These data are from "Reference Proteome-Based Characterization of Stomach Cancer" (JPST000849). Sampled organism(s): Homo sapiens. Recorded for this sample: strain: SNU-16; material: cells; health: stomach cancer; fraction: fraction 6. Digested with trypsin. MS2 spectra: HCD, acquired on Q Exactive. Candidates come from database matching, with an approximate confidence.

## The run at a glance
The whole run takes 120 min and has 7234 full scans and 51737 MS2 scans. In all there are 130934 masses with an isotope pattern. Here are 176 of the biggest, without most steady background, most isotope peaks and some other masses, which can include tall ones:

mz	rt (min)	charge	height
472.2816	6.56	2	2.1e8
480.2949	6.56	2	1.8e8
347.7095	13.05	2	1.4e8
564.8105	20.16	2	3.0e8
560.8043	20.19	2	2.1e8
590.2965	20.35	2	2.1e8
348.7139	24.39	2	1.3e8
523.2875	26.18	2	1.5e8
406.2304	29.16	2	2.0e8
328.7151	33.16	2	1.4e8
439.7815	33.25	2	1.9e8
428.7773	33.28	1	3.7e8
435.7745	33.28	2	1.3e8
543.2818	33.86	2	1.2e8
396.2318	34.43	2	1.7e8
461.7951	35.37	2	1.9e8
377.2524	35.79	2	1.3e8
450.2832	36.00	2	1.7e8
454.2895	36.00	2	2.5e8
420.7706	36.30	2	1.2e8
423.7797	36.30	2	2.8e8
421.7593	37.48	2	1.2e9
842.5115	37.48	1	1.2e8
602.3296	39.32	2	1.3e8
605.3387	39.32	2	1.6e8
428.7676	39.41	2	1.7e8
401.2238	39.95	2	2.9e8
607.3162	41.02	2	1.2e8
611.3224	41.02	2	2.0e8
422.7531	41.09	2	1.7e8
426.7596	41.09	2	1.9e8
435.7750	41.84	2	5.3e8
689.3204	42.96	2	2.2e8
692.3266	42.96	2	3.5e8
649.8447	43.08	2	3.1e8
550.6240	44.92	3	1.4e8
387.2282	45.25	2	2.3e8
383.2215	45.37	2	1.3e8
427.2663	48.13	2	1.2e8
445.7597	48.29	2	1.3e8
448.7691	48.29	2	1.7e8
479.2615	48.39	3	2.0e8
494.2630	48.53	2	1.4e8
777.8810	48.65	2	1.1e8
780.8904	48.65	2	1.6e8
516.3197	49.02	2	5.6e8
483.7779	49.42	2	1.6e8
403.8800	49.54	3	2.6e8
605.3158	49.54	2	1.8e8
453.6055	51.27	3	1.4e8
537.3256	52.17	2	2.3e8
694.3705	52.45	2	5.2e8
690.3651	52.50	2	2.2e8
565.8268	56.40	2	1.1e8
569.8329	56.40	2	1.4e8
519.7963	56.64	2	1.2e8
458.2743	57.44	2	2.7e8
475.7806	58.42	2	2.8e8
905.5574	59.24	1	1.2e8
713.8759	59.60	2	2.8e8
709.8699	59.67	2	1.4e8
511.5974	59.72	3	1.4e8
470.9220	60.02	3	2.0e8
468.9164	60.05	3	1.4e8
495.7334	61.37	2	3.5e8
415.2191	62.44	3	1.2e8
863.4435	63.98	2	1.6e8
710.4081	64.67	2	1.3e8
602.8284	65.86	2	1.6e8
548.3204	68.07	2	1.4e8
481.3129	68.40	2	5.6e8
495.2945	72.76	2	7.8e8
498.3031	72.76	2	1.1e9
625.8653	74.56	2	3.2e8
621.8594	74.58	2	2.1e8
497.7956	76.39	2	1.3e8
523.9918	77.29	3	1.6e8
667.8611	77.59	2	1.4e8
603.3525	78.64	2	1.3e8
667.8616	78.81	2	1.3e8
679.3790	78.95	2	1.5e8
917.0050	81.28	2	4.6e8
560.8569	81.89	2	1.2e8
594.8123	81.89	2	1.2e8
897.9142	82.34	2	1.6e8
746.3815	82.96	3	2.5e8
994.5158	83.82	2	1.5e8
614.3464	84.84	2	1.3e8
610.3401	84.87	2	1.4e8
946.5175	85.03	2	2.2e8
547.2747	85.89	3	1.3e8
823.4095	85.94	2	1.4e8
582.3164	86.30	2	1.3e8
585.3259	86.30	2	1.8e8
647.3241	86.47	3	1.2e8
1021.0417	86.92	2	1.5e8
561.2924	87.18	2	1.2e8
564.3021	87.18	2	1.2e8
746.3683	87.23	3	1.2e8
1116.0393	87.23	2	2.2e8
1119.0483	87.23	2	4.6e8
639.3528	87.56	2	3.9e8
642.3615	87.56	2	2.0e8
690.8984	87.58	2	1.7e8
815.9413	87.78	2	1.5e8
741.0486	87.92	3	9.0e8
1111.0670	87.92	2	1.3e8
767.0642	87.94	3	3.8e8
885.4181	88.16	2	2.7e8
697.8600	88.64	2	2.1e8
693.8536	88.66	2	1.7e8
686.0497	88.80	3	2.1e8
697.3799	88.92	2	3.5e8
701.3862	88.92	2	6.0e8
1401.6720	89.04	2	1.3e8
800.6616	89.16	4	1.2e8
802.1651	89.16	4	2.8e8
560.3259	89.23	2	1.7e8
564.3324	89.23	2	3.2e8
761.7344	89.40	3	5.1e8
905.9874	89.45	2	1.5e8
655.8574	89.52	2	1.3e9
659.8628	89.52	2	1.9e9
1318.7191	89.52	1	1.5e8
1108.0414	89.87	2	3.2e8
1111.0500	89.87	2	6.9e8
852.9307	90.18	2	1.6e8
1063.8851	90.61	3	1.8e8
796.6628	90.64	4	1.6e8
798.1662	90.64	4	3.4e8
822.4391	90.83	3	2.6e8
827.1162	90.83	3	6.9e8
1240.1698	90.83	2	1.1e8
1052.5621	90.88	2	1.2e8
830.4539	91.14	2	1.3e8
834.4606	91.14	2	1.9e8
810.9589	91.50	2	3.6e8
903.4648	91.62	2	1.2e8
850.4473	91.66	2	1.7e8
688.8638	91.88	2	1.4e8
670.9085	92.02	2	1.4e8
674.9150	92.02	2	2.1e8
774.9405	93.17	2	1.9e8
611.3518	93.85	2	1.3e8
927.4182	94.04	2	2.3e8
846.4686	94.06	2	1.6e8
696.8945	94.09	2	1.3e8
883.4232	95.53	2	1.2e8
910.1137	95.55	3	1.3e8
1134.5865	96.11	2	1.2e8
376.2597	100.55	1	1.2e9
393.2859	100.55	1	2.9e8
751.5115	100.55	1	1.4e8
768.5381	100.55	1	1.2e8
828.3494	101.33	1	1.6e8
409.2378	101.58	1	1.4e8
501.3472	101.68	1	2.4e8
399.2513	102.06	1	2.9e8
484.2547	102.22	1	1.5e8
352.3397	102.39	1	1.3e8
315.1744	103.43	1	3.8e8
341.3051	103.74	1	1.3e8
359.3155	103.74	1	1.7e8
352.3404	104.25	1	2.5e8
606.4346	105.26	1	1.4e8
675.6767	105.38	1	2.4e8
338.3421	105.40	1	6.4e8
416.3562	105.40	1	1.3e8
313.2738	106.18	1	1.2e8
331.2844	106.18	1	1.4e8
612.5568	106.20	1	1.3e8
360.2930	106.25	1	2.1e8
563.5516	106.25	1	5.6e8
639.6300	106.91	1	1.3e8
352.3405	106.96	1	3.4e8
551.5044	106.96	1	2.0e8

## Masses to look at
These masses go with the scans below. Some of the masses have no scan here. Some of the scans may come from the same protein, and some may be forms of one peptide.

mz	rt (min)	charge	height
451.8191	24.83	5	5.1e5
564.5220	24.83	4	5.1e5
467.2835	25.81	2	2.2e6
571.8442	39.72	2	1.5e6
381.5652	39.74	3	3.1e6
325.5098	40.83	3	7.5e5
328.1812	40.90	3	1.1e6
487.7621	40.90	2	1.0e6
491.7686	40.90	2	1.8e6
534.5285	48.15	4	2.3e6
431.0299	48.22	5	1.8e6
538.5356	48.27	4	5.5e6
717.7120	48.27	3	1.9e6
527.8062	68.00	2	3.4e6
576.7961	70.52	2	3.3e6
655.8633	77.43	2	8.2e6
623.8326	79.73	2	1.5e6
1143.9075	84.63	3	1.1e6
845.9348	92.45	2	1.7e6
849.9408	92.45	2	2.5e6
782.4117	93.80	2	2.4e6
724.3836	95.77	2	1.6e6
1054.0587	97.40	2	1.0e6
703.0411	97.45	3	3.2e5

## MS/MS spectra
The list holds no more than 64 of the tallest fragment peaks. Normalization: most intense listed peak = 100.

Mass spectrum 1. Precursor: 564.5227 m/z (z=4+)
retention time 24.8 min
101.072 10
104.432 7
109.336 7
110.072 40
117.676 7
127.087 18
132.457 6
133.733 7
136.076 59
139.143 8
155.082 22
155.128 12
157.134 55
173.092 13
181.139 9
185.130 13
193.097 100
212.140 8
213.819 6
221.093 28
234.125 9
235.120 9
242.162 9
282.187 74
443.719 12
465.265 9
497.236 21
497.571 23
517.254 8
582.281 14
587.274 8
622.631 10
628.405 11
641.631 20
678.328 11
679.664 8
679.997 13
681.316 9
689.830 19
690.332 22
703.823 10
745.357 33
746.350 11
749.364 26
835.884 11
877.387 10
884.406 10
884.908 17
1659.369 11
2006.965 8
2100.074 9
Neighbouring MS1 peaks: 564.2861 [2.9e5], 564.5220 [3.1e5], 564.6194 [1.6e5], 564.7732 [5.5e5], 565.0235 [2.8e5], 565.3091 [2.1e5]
Marked peaks:
181.139,y1+ +R(+6.02)
282.187,y2+ +T
678.328,y6+
749.364,y7+ +A
443.719,y8++ +H
835.884,y15++
884.406,y16++ +P
221.093,b2+ +GY
517.254,y4-NH3+
745.357,b14-NH3++
193.097,a2+
127.087,internal-GP-CO
155.082,internal-GP
235.120,internal-PH
101.072,immonium Q
110.072,immonium H
136.076,immonium Y
884.908,y16++ isotope
Best candidate: GYLGPPHQGPPMHHASGHDTR(+6.02)
Confidence: 0.90

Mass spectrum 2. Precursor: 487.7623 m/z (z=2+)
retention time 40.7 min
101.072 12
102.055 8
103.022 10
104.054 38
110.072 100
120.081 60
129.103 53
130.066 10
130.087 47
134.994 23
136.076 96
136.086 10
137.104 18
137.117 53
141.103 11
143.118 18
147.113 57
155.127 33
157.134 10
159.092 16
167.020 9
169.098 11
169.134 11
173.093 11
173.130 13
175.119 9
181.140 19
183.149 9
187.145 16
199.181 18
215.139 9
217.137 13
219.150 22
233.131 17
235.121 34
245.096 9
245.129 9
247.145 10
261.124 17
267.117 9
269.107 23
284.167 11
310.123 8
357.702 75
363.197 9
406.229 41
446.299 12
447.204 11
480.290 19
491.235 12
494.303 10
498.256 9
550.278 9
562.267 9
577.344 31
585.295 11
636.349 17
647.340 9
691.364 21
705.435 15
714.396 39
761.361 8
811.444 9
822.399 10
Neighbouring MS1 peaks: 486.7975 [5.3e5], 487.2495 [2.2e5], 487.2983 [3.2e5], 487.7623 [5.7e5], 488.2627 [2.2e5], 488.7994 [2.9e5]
Marked peaks:
147.113,y1+ +K
446.299,y4+ +LSV
577.344,y5+ +M
714.396,y6+ +H
357.702,y6++
811.444,y7+ +P
406.229,y7++
261.124,b2+ +YP
129.103,y1-H2O+
130.087,y1-NH3+
215.139,y4-NH3++
233.131,a2+
235.121,internal-PH
269.107,internal-HM
104.054,immonium M
110.072,immonium H
136.076,immonium Y
Best candidate: YPHMLSVK
Confidence: 0.98

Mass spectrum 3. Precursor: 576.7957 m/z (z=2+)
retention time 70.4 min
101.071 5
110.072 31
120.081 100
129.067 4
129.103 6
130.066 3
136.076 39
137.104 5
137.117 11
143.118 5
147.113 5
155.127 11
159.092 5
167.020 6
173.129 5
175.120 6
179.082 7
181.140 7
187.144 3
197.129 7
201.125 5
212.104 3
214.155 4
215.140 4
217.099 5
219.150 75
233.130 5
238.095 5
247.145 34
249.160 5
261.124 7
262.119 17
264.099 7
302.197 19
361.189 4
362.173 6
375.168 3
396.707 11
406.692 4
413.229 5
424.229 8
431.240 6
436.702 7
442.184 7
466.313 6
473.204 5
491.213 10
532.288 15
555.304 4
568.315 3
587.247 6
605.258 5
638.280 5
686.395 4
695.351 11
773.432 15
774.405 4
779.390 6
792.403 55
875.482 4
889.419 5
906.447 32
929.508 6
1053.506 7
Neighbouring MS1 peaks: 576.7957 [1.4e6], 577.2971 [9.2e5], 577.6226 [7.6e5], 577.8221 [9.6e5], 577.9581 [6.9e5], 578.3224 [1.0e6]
Marked peaks:
155.127,y1+ +K(+8.01)
302.197,y2+ +F
431.240,y3+ +E
532.288,y4+ +T
695.351,y5+ +Y
792.403,y6+ +P
396.707,y6++
906.447,y7+ +N
247.145,b2+ +VF
361.189,b3+ +N
137.117,y1-H2O+
413.229,y3-H2O+
889.419,y7-NH3+
219.150,a2+
212.104,internal-NP
233.130,internal-PY-CO
261.124,internal-PY
262.119,internal-FN
362.173,internal-PYT
375.168,internal-NPY
491.213,internal-PYTE
638.280,internal-PYTEF
120.081,immonium F
136.076,immonium Y
Best candidate: VFNPYTEFK(+8.01)
Confidence: 0.99

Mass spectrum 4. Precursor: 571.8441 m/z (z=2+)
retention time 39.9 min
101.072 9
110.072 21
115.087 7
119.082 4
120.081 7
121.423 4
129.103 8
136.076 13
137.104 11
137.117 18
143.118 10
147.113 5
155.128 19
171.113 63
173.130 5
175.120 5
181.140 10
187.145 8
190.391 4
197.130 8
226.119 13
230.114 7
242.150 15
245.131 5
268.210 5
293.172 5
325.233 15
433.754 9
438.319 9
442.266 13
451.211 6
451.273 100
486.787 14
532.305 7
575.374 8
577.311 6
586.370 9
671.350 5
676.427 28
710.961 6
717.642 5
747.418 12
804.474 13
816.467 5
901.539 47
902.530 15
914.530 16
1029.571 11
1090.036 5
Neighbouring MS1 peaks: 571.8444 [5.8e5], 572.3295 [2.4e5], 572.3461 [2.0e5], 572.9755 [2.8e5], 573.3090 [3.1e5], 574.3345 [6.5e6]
Marked peaks:
155.128,y1+ +K(+8.01)
268.210,y2+ +L
325.233,y3+ +G
438.319,y4+ +L
575.374,y5+ +H
676.427,y6+ +T
804.474,y7+ +Q
901.539,y8+ +P
451.273,y8++
486.787,y9++ +A
171.113,b2+ +LG
242.150,b3+ +A
137.117,y1-H2O+
442.266,y8-H2O++
143.118,a2+
226.119,internal-PQ
230.114,internal-QT
577.311,internal-PQTHL
101.072,immonium Q
110.072,immonium H
Best candidate: LGAPQTHLGLK(+8.01)
Confidence: 0.99

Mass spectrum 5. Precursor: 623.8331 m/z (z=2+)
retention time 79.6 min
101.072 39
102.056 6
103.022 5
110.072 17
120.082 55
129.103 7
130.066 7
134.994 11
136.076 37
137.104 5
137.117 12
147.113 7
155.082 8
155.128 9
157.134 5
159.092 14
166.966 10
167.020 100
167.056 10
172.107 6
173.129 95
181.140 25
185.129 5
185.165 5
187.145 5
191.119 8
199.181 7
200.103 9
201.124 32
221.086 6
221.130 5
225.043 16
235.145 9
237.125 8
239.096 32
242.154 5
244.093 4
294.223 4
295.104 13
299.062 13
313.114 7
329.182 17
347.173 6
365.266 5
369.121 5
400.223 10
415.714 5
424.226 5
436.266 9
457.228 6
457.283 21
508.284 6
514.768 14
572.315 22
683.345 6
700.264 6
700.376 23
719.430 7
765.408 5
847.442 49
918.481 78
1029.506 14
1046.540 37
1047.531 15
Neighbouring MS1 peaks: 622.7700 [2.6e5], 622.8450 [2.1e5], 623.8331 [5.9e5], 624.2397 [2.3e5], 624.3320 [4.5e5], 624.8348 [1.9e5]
Marked peaks:
181.140,y1+ +R(+6.02)
294.223,y2+ +I
457.283,y3+ +Y
572.315,y4+ +D
700.376,y5+ +Q
847.442,y6+ +F
424.226,y6++
918.481,y7+ +A
1046.540,y8+ +Q
201.124,b2+ +SL
329.182,b3+ +Q
400.223,b4+ +A
683.345,y5-NH3+
415.714,y6-NH3++
1029.506,y8-NH3+
514.768,y8-H2O++
173.129,a2+
172.107,internal-QA-CO
200.103,internal-QA
244.093,internal-QD
347.173,internal-QAF
101.072,immonium Q
120.082,immonium F
136.076,immonium Y
Best candidate: SLQAFQDYIR(+6.02)
Confidence: 0.99

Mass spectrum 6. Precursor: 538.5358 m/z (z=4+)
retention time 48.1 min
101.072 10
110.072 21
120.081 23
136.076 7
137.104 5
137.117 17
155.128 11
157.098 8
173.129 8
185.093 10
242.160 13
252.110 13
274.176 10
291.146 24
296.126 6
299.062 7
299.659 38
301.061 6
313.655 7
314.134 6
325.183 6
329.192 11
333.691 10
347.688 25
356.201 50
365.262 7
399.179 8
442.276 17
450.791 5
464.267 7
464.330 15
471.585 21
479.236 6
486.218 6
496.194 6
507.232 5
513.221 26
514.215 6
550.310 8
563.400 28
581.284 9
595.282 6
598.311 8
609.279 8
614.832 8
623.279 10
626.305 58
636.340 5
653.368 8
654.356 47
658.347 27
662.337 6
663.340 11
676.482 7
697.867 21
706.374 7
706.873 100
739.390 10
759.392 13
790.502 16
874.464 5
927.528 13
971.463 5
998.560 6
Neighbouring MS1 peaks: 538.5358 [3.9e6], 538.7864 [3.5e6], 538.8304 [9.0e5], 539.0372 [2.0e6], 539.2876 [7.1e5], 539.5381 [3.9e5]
Marked peaks:
155.128,y1+ +K(+8.01)
242.160,y2+ +S
329.192,y3+ +S
442.276,y4+ +L
654.356,y6+ +PD
927.528,y8+ +HK(+8.01)
464.267,y8++
998.560,y9+ +A
550.310,y10++ +T
614.832,y11++ +E
658.347,y12++ +S
706.873,y13++ +P
471.585,y13+++
399.179,b3+ +FNH
513.221,b4+ +N
626.305,b5+ +L
313.655,b5++
739.390,b6+ +L
137.117,y1-H2O+
636.340,y6-H2O+
697.867,y13-H2O++
496.194,b4-NH3+
609.279,b5-NH3+
598.311,a5+
157.098,internal-PS-CO
185.093,internal-PS
252.110,internal-NH
274.176,internal-HK(+8.01)
296.126,internal-PSE-H2O
314.134,internal-PSE
479.236,internal-NHNL
486.218,internal-PSETA
623.279,internal-PSETAH
110.072,immonium H
120.081,immonium F
Best candidate: FNHNLLPSETAHK(+8.01)PDLSSK(+8.01)
Confidence: 0.99

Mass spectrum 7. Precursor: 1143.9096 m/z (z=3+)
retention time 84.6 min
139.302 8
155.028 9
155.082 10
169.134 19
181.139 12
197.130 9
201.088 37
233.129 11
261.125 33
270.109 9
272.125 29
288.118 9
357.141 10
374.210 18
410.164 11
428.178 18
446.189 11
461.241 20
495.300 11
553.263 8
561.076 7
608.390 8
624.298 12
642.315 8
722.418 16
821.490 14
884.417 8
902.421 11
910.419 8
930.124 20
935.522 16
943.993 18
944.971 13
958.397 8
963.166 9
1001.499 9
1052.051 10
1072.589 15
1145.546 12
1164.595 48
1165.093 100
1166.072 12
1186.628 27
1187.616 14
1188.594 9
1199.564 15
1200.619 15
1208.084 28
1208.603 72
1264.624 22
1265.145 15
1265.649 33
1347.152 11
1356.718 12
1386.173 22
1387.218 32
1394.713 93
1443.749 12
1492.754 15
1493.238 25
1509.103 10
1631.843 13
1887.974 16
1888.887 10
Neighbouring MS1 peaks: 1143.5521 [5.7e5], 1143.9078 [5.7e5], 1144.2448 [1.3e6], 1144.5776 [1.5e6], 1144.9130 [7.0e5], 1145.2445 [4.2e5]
Marked peaks:
181.139,y1+ +R(+6.02)
495.300,y4+ +TNV
608.390,y5+ +L
722.418,y6+ +N
821.490,y7+ +V
935.522,y8+ +N
1072.589,y9+ +H
1186.628,y10+ +N
1356.718,y12+ +AV
1443.749,y13+ +S
1631.843,y15+ +ST
943.993,y18++ +PAS
1164.595,y22++
1208.084,y23++ +S
1264.624,y24++ +L
1394.713,y26++ +PY
1492.754,y28++ +PV
201.088,b2+ +AE
272.125,b3+ +A
446.189,b5+ +SS
642.315,b7+ +PV
902.421,b9+ +PY
1386.173,y26-NH3++
428.178,b5-H2O+
624.298,b7-H2O+
884.417,b9-H2O+
270.109,internal-EAS-H2O
288.118,internal-EAS
1165.093,y22++ isotope
Best candidate: AEASSPVPYLSPETNPASSTSAVNHNVNLTNVR(+6.02)
Confidence: 0.99

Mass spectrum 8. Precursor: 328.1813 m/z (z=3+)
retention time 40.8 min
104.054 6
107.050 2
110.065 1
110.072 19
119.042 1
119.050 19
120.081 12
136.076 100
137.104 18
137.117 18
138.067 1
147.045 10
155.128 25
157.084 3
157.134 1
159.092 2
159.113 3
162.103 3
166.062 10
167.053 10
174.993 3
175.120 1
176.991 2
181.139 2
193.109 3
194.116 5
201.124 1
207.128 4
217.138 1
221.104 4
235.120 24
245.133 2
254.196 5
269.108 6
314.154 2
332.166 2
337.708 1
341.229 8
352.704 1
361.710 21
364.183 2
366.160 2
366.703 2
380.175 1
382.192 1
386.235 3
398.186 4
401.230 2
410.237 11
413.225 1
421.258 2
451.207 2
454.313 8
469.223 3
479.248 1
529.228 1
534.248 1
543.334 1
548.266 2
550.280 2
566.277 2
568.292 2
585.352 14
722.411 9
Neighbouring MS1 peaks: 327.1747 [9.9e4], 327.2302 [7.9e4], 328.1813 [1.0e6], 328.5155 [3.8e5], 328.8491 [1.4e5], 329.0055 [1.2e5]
Compared with scan 2, this peptide measures about 8.01 Da heavier. Moved by the same mass, divided by the ion's charge: that scan's y1+ to 155.128, y4+ to 454.313, y5+ to 585.352, y6+ to 722.411, y6++ to 361.710.
Marked peaks:
155.128,y1+ +K(+8.01)
254.196,y2+ +V
341.229,y3+ +S
454.313,y4+ +L
585.352,y5+ +M
722.411,y6+ +H
361.710,y6++
410.237,y7++ +P
398.186,b3+ +YPH
529.228,b4+ +M
137.117,y1-H2O+
352.704,y6-H2O++
401.230,y7-H2O++
380.175,b3-H2O+
201.124,internal-LS
217.138,internal-ML-CO
235.120,internal-PH
245.133,internal-ML
269.108,internal-HM
314.154,internal-MLS-H2O
332.166,internal-MLS
366.160,internal-PHM
382.192,internal-HML
469.223,internal-HMLS
479.248,internal-PHML
566.277,internal-PHMLS
104.054,immonium M
110.072,immonium H
136.076,immonium Y
Best candidate: YPHMLSVK(+8.01)
Confidence: 0.99

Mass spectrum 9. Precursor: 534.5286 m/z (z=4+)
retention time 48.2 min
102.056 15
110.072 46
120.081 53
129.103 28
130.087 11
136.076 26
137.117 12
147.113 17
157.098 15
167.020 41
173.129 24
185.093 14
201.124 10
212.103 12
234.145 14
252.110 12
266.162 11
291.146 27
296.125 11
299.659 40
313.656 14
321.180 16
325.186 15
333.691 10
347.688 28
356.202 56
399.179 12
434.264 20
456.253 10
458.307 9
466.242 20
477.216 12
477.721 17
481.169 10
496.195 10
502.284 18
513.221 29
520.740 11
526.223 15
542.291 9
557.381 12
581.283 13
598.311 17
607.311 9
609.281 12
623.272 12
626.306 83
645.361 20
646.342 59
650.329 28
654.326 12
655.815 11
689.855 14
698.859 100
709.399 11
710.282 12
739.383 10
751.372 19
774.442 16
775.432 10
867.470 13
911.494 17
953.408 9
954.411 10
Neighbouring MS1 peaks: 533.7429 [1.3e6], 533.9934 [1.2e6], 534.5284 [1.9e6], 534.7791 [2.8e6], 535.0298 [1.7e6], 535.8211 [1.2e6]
Against scan 6, this peptide measures about 16.03 Da lighter. Shared peaks include that scan's b3+, b4+, b5+, b5++ and b6+. Shifted by that mass, divided by the ion's charge: that scan's y8+ to 911.494, y8++ to 456.253, y10++ to 542.291, y12++ to 650.329, y13++ to 698.859.
Marked peaks:
147.113,y1+ +K
234.145,y2+ +S
321.180,y3+ +S
434.264,y4+ +L
646.342,y6+ +PD
774.442,y7+ +K
911.494,y8+ +H
456.253,y8++
542.291,y10++ +TA
650.329,y12++ +SE
698.859,y13++ +P
466.242,y13+++
399.179,b3+ +FNH
513.221,b4+ +N
626.306,b5+ +L
313.656,b5++
739.383,b6+ +L
129.103,y1-H2O+
130.087,y1-NH3+
598.311,y11-NH3++
689.855,y13-H2O++
496.195,b4-NH3+
609.281,b5-NH3+
157.098,internal-PS-CO
173.129,internal-LS-CO
185.093,internal-PS
201.124,internal-LS
252.110,internal-NH
266.162,internal-HK
102.056,immonium E
110.072,immonium H
120.081,immonium F
Best candidate: FNHNLLPSETAHKPDLSSK
Confidence: 0.99

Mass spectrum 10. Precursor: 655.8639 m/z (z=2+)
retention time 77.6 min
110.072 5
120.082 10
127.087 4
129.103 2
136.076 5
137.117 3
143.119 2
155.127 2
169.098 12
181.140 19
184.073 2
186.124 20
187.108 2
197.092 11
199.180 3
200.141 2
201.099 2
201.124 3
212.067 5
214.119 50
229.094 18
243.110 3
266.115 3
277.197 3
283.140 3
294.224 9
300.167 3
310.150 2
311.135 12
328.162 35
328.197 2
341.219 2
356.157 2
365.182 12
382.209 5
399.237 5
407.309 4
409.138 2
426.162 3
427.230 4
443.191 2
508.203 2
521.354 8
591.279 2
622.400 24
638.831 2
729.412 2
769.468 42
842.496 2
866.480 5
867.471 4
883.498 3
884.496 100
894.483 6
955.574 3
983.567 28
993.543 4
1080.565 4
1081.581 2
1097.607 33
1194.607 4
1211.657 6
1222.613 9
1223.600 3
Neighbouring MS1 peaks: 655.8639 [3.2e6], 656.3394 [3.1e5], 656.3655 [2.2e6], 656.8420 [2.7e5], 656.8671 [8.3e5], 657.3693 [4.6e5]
Marked peaks:
181.140,y1+ +R(+6.02)
294.224,y2+ +I
407.309,y3+ +I
521.354,y4+ +N
622.400,y5+ +T
769.468,y6+ +F
884.496,y7+ +D
983.567,y8+ +V
1097.607,y9+ +N
1211.657,y10+ +N
214.119,b2+ +VN
328.162,b3+ +N
427.230,b4+ +V
277.197,y2-NH3+
866.480,y7-H2O+
867.471,y7-NH3+
197.092,b2-NH3+
310.150,b3-H2O+
311.135,b3-NH3+
186.124,a2+
300.167,a3+
399.237,a4+
201.099,internal-NN-CO
229.094,internal-NN
341.219,internal-NII
443.191,internal-NNVD
120.082,immonium F
Best candidate: VNNVDFTNIIR(+6.02)
Confidence: 0.99

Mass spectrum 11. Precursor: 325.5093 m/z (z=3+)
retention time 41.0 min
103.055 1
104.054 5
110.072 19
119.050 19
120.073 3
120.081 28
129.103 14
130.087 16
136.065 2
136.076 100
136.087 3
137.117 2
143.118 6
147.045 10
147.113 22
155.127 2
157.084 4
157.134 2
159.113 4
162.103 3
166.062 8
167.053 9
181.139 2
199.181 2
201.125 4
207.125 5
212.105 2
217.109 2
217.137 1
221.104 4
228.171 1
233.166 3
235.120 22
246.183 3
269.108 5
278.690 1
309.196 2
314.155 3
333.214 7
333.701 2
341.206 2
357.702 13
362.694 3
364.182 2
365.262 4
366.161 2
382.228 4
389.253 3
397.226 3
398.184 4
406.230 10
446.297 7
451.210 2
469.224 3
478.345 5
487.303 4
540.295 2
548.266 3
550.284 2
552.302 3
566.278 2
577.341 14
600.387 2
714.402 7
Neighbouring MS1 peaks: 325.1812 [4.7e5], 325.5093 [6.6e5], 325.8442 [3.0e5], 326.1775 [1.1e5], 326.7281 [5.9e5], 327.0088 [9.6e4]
The same neutral mass as scan 2, in a different charge state and at about the same time. Shared peaks include scan 2's y1+, y4+, y5+, y6+, y6++ and y7++.
Marked peaks:
147.113,y1+ +K
246.183,y2+ +V
333.214,y3+ +S
446.297,y4+ +L
577.341,y5+ +M
714.402,y6+ +H
357.702,y6++
406.230,y7++ +P
398.184,b3+ +YPH
129.103,y1-H2O+
130.087,y1-NH3+
228.171,y2-H2O+
397.226,y7-H2O++
201.125,internal-LS
207.125,internal-PH-CO
235.120,internal-PH
269.108,internal-HM
366.161,internal-PHM
469.224,internal-HMLS
566.278,internal-PHMLS
104.054,immonium M
110.072,immonium H
136.076,immonium Y
Best candidate: YPHMLSVK
Confidence: 0.99

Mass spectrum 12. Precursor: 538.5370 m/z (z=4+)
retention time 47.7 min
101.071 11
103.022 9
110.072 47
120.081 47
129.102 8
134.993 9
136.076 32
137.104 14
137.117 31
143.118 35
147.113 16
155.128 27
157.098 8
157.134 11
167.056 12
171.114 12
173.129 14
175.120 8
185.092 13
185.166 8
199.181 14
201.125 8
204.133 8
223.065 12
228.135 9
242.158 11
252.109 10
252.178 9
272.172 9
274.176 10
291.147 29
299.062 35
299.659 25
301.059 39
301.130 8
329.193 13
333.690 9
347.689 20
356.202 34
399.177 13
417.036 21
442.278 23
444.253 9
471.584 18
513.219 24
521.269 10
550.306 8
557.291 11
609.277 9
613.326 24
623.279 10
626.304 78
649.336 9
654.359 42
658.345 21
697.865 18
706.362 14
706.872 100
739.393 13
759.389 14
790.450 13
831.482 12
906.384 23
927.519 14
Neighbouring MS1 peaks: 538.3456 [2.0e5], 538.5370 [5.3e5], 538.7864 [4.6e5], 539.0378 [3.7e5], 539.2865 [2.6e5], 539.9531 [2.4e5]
Same precursor as scan 6 and at about the same time. Shared peaks include scan 6's y3+, y4+, y6+, y8+, y10++, y12++, y13++ and y13+++.
Marked peaks:
155.128,y1+ +K(+8.01)
242.158,y2+ +S
329.193,y3+ +S
442.278,y4+ +L
557.291,y5+ +D
654.359,y6+ +P
790.450,y7+ +K(+8.01)
927.519,y8+ +H
550.306,y10++ +TA
658.345,y12++ +SE
706.872,y13++ +P
471.584,y13+++
399.177,b3+ +FNH
513.219,b4+ +N
626.304,b5+ +L
739.393,b6+ +L
137.117,y1-H2O+
649.336,y12-H2O++
697.865,y13-H2O++
609.277,b5-NH3+
157.098,internal-PS-CO
173.129,internal-LS-CO
185.092,internal-PS
201.125,internal-LS
228.135,internal-NL
252.109,internal-NH
274.176,internal-HK(+8.01)
623.279,internal-PSETAH
110.072,immonium H
120.081,immonium F
Best candidate: FNHNLLPSETAHK(+8.01)PDLSSK(+8.01)
Confidence: 0.99

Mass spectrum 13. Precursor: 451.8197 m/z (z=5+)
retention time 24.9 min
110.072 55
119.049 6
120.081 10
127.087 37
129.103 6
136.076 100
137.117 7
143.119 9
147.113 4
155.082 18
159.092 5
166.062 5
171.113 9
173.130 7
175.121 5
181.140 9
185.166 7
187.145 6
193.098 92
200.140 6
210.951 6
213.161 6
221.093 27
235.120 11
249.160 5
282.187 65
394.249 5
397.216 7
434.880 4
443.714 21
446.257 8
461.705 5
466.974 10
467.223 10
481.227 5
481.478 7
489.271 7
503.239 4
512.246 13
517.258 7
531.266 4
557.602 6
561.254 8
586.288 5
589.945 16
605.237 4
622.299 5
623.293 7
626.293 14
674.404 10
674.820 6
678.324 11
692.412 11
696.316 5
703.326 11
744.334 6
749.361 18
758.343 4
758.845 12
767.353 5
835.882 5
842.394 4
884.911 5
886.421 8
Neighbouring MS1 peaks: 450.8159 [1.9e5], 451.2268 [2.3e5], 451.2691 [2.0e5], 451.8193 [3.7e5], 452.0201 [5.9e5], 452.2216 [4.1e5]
The same neutral mass as scan 1, at another charge and at about the same time. Shared peaks include that scan's b2+, y1+, y2+, y6+, y7+, y8++ and y15++.
Marked peaks:
181.140,y1+ +R(+6.02)
282.187,y2+ +T
397.216,y3+ +D
678.324,y6+ +SGH
749.361,y7+ +A
886.421,y8+ +H
443.714,y8++
512.246,y9++ +H
626.293,y11++ +PM
674.820,y12++ +P
703.326,y13++ +G
767.353,y14++ +Q
835.882,y15++ +H
557.602,y15+++
589.945,y16+++ +P
622.299,y17+++ +P
221.093,b2+ +GY
503.239,y9-H2O++
758.343,y14-H2O++
758.845,y14-NH3++
193.098,a2+
127.087,internal-GP-CO
143.119,internal-LG-CO
155.082,internal-GP
171.113,internal-LG
235.120,internal-PH
110.072,immonium H
136.076,immonium Y
Best candidate: GYLGPPHQGPPMHHASGHDTR(+6.02)
Confidence: 0.99

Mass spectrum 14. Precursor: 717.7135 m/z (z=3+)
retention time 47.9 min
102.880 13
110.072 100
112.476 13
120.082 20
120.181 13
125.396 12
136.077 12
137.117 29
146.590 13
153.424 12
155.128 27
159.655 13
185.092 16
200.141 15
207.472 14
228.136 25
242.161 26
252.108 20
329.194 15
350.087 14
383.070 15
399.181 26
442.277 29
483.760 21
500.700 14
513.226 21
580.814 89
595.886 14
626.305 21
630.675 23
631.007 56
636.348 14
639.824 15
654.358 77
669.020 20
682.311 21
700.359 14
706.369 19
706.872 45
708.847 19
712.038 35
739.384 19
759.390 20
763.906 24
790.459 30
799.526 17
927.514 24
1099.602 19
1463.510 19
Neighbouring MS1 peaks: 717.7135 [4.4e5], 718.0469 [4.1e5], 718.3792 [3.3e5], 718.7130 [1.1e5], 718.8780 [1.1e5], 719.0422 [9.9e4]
Same neutral mass as scan 12, at another charge and at about the same time. Recurring here: that scan's y1+, y2+, y3+, y4+, y6+, y7+, y8+ and y13++.
Marked peaks:
155.128,y1+ +K(+8.01)
242.161,y2+ +S
329.194,y3+ +S
442.277,y4+ +L
654.358,y6+ +PD
790.459,y7+ +K(+8.01)
927.514,y8+ +H
1099.602,y10+ +TA
706.872,y13++ +PSE
630.675,y17+++
399.181,b3+ +FNH
513.226,b4+ +N
626.305,b5+ +L
739.384,b6+ +L
137.117,y1-H2O+
636.348,y6-H2O+
712.038,parent-NH3+++
185.092,internal-PS
200.141,internal-NL-CO
228.136,internal-NL
252.108,internal-NH
110.072,immonium H
120.082,immonium F
Best candidate: FNHNLLPSETAHK(+8.01)PDLSSK(+8.01)
Confidence: 0.99

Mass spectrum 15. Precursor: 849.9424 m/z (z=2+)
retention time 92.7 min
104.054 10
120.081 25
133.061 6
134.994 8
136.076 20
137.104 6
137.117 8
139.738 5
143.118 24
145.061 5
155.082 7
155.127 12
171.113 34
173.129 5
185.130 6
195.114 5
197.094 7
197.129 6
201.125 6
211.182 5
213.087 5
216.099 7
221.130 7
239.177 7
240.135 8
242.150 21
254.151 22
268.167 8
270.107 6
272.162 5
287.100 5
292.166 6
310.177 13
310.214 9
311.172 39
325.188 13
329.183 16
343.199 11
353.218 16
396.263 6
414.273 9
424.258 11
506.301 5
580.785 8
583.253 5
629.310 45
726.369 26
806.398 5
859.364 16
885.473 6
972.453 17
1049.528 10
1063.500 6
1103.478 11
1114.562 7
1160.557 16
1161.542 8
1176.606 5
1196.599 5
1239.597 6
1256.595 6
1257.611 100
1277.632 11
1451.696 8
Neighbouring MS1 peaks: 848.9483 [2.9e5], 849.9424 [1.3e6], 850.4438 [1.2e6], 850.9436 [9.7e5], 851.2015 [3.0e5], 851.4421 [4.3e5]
Marked peaks:
155.127,y1+ +K(+8.01)
806.398,y6+
1063.500,y8+ +EQ
1160.557,y9+ +P
580.785,y9++
1257.611,y10+ +P
629.310,y10++
171.113,b2+ +AV
242.150,b3+ +A
329.183,b4+ +S
137.117,y1-H2O+
1239.597,y10-H2O+
311.172,b4-H2O+
424.258,b5-H2O+
143.118,a2+
173.129,internal-SL-CO
195.114,internal-PP
201.125,internal-SL
254.151,internal-ASL-H2O
272.162,internal-ASL
583.253,internal-PPEQM
104.054,immonium M
120.081,immonium F
Best candidate: AVASLPPEQMFELMK(+8.01)
Confidence: 0.99

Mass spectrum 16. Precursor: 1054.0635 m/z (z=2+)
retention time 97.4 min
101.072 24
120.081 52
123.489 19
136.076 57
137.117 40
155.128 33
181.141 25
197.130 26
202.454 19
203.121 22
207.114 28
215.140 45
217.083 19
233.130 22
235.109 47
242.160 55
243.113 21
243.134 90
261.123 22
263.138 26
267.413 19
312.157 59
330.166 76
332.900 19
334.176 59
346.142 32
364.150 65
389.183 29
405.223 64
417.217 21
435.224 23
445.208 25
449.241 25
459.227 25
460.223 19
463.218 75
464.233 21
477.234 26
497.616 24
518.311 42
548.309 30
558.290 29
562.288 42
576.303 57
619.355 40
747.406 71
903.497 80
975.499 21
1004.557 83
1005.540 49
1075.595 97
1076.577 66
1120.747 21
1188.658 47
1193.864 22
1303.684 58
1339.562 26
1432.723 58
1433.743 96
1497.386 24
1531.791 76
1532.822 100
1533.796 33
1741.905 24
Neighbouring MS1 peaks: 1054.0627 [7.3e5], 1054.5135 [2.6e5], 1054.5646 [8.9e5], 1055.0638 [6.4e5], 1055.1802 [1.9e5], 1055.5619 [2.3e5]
Marked peaks:
155.128,y1+ +K(+8.01)
242.160,y2+ +S
405.223,y3+ +Y
518.311,y4+ +L
619.355,y5+ +T
747.406,y6+ +Q
903.497,y8+ +GV
1004.557,y9+ +T
1075.595,y10+ +A
1188.658,y11+ +I
1303.684,y12+ +D
1432.723,y13+ +E
1531.791,y14+ +V
243.134,b2+ +IE
330.166,b3+ +S
477.234,b4+ +F
576.303,b5+ +V
137.117,y1-H2O+
312.157,b3-H2O+
459.227,b4-H2O+
558.290,b5-H2O+
215.140,a2+
449.241,a4+
548.309,a5+
207.114,internal-SF-CO
217.083,internal-ES
235.109,internal-SF
334.176,internal-SFV
346.142,internal-ESF-H2O
364.150,internal-ESF
463.218,internal-ESFV
101.072,immonium Q
120.081,immonium F
136.076,immonium Y
Best candidate: IESFVVEDIATGVQTLYSK(+8.01)
Confidence: 0.99

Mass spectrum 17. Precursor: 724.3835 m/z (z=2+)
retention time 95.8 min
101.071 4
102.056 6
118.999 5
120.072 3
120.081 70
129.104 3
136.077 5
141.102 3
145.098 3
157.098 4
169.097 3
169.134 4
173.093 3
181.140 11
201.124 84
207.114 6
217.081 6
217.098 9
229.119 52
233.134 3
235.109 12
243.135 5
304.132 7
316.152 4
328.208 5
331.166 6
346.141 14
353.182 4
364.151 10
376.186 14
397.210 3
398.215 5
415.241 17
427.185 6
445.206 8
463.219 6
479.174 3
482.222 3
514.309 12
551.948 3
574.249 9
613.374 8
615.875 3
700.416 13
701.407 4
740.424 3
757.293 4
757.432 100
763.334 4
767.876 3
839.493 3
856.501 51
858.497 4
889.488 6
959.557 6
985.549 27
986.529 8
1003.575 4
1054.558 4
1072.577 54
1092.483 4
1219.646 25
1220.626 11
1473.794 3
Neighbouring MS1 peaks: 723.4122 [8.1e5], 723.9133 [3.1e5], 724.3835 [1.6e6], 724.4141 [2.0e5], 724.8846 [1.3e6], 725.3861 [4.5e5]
Marked peaks:
181.140,y1+ +R(+6.02)
328.208,y2+ +F
415.241,y3+ +S
514.309,y4+ +V
613.374,y5+ +V
700.416,y6+ +S
757.432,y7+ +G
856.501,y8+ +V
985.549,y9+ +E
1072.577,y10+ +S
1219.646,y11+ +F
229.119,b2+ +DI
376.186,b3+ +F
463.219,b4+ +S
398.215,y3-NH3+
1054.558,y10-H2O+
445.206,b4-H2O+
574.249,b5-H2O+
201.124,a2+
129.104,internal-VG-CO
157.098,internal-VG
207.114,internal-FS-CO
217.081,internal-SE
217.098,internal-FS-H2O
235.109,internal-FS
316.152,internal-SEV
346.141,internal-FSE-H2O
364.151,internal-FSE
102.056,immonium E
120.081,immonium F
Best candidate: DIFSEVGSVVSFR(+6.02)
Confidence: 0.99

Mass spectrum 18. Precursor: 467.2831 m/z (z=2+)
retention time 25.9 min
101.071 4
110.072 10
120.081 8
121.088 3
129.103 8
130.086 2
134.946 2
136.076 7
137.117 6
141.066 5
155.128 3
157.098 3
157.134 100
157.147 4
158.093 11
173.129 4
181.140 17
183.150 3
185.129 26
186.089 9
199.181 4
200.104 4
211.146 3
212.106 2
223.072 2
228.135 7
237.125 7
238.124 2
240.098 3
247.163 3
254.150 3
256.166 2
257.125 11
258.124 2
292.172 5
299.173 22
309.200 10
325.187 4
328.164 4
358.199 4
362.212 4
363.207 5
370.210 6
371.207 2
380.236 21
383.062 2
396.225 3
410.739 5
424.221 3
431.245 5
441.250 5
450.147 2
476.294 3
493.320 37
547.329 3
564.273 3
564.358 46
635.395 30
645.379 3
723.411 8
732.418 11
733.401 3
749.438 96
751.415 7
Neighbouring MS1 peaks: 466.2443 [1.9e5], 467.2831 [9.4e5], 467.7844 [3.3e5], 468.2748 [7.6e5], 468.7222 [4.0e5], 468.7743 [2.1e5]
Marked peaks:
181.140,y1+ +R(+6.02)
309.200,y2+ +Q
380.236,y3+ +A
493.320,y4+ +L
247.163,y4++
564.358,y5+ +A
635.395,y6+ +A
749.438,y7+ +N
185.129,b2+ +AI
299.173,b3+ +N
370.210,b4+ +A
441.250,b5+ +A
292.172,y2-NH3+
363.207,y3-NH3+
476.294,y4-NH3+
547.329,y5-NH3+
732.418,y7-NH3+
424.221,b5-NH3+
157.134,a2+
158.093,internal-NA-CO
186.089,internal-NA
200.104,internal-AQ
228.135,internal-IN
256.166,internal-AAL
257.125,internal-NAA
101.071,immonium Q
Best candidate: AINAALAQR(+6.02)
Confidence: 0.99

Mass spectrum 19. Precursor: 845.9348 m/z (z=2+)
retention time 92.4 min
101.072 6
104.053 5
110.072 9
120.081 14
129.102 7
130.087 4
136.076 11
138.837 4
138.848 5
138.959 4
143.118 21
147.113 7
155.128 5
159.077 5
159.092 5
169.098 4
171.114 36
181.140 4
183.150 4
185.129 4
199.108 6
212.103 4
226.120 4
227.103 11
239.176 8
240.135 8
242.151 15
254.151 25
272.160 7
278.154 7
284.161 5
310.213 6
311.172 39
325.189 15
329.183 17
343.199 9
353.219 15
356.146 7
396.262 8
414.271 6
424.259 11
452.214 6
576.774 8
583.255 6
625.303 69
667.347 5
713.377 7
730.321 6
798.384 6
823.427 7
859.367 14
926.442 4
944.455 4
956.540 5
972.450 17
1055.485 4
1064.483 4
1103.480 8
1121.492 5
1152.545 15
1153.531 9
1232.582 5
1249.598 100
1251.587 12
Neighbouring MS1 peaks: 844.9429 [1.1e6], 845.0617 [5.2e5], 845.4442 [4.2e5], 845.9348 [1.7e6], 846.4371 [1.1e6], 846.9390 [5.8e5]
Against scan 15, the neutral mass is about 8.02 Da lighter. Recurring here: scan 15's b2+, b3+ and b4+. Shifted by that mass, divided by the ion's charge: scan 15's y1+ to 147.113, y6+ to 798.384, y8+ to 1055.485, y9+ to 1152.545, y9++ to 576.774.
Marked peaks:
147.113,y1+ +K
278.154,y2+ +M
667.347,y5+ +FEL
798.384,y6+ +M
926.442,y7+ +Q
1055.485,y8+ +E
1152.545,y9+ +P
576.774,y9++
1249.598,y10+ +P
625.303,y10++
171.114,b2+ +AV
242.151,b3+ +A
329.183,b4+ +S
129.102,y1-H2O+
130.087,y1-NH3+
1232.582,y10-NH3+
311.172,b4-H2O+
424.259,b5-H2O+
143.118,a2+
159.077,internal-AS
199.108,internal-PE-CO
227.103,internal-PE
254.151,internal-ASL-H2O
272.160,internal-ASL
452.214,internal-PPEQ
583.255,internal-PPEQM
730.321,internal-PPEQMF
101.072,immonium Q
104.053,immonium M
120.081,immonium F
Best candidate: AVASLPPEQMFELMK
Confidence: 0.99

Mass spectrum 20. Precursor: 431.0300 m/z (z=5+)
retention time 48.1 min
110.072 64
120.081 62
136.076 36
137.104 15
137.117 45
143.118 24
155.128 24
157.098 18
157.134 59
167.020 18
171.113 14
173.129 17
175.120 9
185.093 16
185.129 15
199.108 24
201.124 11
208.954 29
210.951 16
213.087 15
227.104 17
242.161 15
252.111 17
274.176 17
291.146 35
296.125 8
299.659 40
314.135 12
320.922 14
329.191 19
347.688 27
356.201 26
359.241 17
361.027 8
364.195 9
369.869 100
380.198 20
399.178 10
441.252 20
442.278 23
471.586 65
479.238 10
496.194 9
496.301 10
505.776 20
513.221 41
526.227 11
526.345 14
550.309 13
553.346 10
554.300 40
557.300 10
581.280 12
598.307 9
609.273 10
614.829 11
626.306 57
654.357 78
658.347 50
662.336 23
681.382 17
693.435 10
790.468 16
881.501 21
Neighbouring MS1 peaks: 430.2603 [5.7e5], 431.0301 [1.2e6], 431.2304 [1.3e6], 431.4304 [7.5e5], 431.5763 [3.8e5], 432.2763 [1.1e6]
Same neutral mass as scan 6, in a different charge state and at about the same time. Shared peaks include that scan's y2+, y3+, y4+, y6+, y10++, y11++, y12++ and y13+++.
Marked peaks:
155.128,y1+ +K(+8.01)
242.161,y2+ +S
329.191,y3+ +S
442.278,y4+ +L
557.300,y5+ +D
654.357,y6+ +P
790.468,y7+ +K(+8.01)
550.309,y10++ +TAH
614.829,y11++ +E
658.347,y12++ +S
471.586,y13+++ +P
399.178,b3+ +FNH
513.221,b4+ +N
626.306,b5+ +L
137.117,y1-H2O+
496.194,b4-NH3+
609.273,b5-NH3+
598.307,a5+
296.125,internal-PSE-H2O
314.135,internal-PSE
479.238,internal-NHNL
110.072,immonium H
120.081,immonium F
Best candidate: FNHNLLPSETAHK(+8.01)PDLSSK(+8.01)
Confidence: 0.99

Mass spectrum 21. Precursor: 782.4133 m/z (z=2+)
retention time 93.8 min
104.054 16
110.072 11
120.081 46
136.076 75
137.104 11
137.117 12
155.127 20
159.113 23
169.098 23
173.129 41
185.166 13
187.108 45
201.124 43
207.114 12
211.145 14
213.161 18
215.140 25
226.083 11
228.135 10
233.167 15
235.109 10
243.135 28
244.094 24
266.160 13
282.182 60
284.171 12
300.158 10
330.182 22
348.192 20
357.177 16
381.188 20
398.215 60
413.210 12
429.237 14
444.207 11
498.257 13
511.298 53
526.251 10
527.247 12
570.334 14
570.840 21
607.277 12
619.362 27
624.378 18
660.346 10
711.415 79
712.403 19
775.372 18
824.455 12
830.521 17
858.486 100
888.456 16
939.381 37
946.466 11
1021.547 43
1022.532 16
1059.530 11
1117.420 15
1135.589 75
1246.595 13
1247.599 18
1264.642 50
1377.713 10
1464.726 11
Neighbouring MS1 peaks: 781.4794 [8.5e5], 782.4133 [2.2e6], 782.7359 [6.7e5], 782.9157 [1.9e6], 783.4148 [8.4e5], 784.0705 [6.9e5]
Marked peaks:
155.127,y1+ +K(+8.01)
284.171,y2+ +E
398.215,y3+ +N
511.298,y4+ +L
624.378,y5+ +L
711.415,y6+ +S
858.486,y7+ +F
1021.547,y8+ +Y
1135.589,y9+ +N
1264.642,y10+ +E
1377.713,y11+ +L
1464.726,y12+ +S
187.108,b2+ +VS
429.237,b4+ +LE
137.117,y1-H2O+
266.160,y2-H2O+
381.188,y3-NH3+
1247.599,y10-NH3+
169.098,b2-H2O+
282.182,b3-H2O+
526.251,b5-NH3+
159.113,a2+
173.129,internal-SL-CO
201.124,internal-SL
207.114,internal-FS-CO
215.140,internal-LE-CO
226.083,internal-EN-H2O
228.135,internal-LN
235.109,internal-FS
243.135,internal-LE
244.094,internal-EN
330.182,internal-FSL-H2O
348.192,internal-FSL
357.177,internal-LEN
444.207,internal-SLEN
120.081,immonium F
136.076,immonium Y
Best candidate: VSLENYFSLLNEK(+8.01)
Confidence: 0.99

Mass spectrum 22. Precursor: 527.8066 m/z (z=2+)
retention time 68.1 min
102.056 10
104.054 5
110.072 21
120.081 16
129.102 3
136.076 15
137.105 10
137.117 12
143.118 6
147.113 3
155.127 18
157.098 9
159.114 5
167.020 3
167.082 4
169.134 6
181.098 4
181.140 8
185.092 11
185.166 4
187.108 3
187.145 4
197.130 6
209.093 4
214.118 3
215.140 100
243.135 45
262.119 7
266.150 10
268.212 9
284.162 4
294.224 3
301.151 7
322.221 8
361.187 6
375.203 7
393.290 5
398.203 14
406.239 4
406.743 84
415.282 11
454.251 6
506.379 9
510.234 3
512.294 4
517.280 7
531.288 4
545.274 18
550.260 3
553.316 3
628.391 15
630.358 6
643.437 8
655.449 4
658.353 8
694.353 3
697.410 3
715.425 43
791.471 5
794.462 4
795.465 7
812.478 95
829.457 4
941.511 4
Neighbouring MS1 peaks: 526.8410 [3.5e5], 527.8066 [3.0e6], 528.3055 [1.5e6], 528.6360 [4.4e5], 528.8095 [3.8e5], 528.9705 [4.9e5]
Marked peaks:
155.127,y1+ +K(+8.01)
268.212,y2+ +L
415.282,y3+ +F
628.391,y5+ +VN
715.425,y6+ +S
812.478,y7+ +P
406.743,y7++
243.135,b2+ +IE
137.117,y1-H2O+
512.294,y4-NH3+
697.410,y6-H2O+
794.462,y7-H2O+
215.140,a2+
157.098,internal-PS-CO
159.114,internal-SV-CO
167.082,internal-PS-H2O
185.092,internal-PS
187.108,internal-SV
214.118,internal-VN
262.119,internal-NF
266.150,internal-PSV-H2O
284.162,internal-PSV
301.151,internal-SVN
361.187,internal-VNF
375.203,internal-NFL
398.203,internal-PSVN
545.274,internal-PSVNF
658.353,internal-PSVNFL
102.056,immonium E
120.081,immonium F
Best candidate: IEPSVNFLK(+8.01)
Confidence: 0.99

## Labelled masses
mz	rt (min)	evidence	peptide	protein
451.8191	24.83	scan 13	GYLGPPHQGPPMHHASGHDTR(+6.02)	CSTF2T
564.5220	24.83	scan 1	GYLGPPHQGPPMHHASGHDTR(+6.02)	CSTF2T
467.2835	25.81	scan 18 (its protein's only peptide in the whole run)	AINAALAQR(+6.02)	GTF2A2 (rests on one peptide)
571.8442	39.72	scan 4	LGAPQTHLGLK(+8.01)	EFHD2 (or a close relative)
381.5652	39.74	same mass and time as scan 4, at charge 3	LGAPQTHLGLK(+8.01)	EFHD2 (or a close relative)
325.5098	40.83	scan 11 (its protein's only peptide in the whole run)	YPHMLSVK	LSM2 (rests on one peptide)
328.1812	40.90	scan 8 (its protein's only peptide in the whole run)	YPHMLSVK(+8.01)	LSM2 (rests on one peptide)
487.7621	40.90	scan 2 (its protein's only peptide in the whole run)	YPHMLSVK	LSM2 (rests on one peptide)
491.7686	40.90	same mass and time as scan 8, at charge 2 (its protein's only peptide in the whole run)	YPHMLSVK(+8.01)	LSM2 (rests on one peptide)
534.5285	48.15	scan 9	FNHNLLPSETAHKPDLSSK	TJP1
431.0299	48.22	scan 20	FNHNLLPSETAHK(+8.01)PDLSSK(+8.01)	TJP1
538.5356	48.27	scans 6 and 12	FNHNLLPSETAHK(+8.01)PDLSSK(+8.01)	TJP1
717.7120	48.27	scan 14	FNHNLLPSETAHK(+8.01)PDLSSK(+8.01)	TJP1
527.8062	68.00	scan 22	IEPSVNFLK(+8.01)	LMAN2
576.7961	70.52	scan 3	VFNPYTEFK(+8.01)	EFHD2
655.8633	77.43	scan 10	VNNVDFTNIIR(+6.02)	TJP1
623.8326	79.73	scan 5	SLQAFQDYIR(+6.02)	RIGI
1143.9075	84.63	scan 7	AEASSPVPYLSPETNPASSTSAVNHNVNLTNVR(+6.02)	TJP1
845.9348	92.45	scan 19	AVASLPPEQMFELMK	CSTF2T (or a close relative)
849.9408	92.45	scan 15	AVASLPPEQMFELMK(+8.01)	CSTF2T (or a close relative)
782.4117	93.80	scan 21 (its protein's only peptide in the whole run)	VSLENYFSLLNEK(+8.01)	TSPAN6 (rests on one peptide)
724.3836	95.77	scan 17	DIFSEVGSVVSFR(+6.02)	CSTF2T
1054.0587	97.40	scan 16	IESFVVEDIATGVQTLYSK(+8.01)	RIGI
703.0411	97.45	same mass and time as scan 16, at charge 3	IESFVVEDIATGVQTLYSK(+8.01)	RIGI

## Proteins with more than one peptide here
- Scans 1, 13, 15, 17 and 19: 3 peptides of Cleavage stimulation factor subunit 2 tau variant (CSTF2T, Q9H0L4). These scans cover residues 34-46, 131-145 and 353-373 of its 616 residues. 1 of the peptides could also come from a close relative.
- Scans 3 and 4: 2 peptides of EF-hand domain-containing protein D2 (EFHD2, Q96C19). These scans cover residues 79-87 and 124-134 of its 240 residues. 1 of the peptides could also come from a close relative.
- Scans 5 and 16: 2 peptides of Antiviral innate immune response receptor RIG-I (RIGI, O95786). These scans cover residues 8-17 and 889-907 of its 925 residues.
- Scans 6, 7, 9, 10, 12, 14 and 20: 3 peptides of Tight junction protein 1 (TJP1, Q07157). These scans cover residues 470-480, 923-955 and 1548-1566 of its 1748 residues.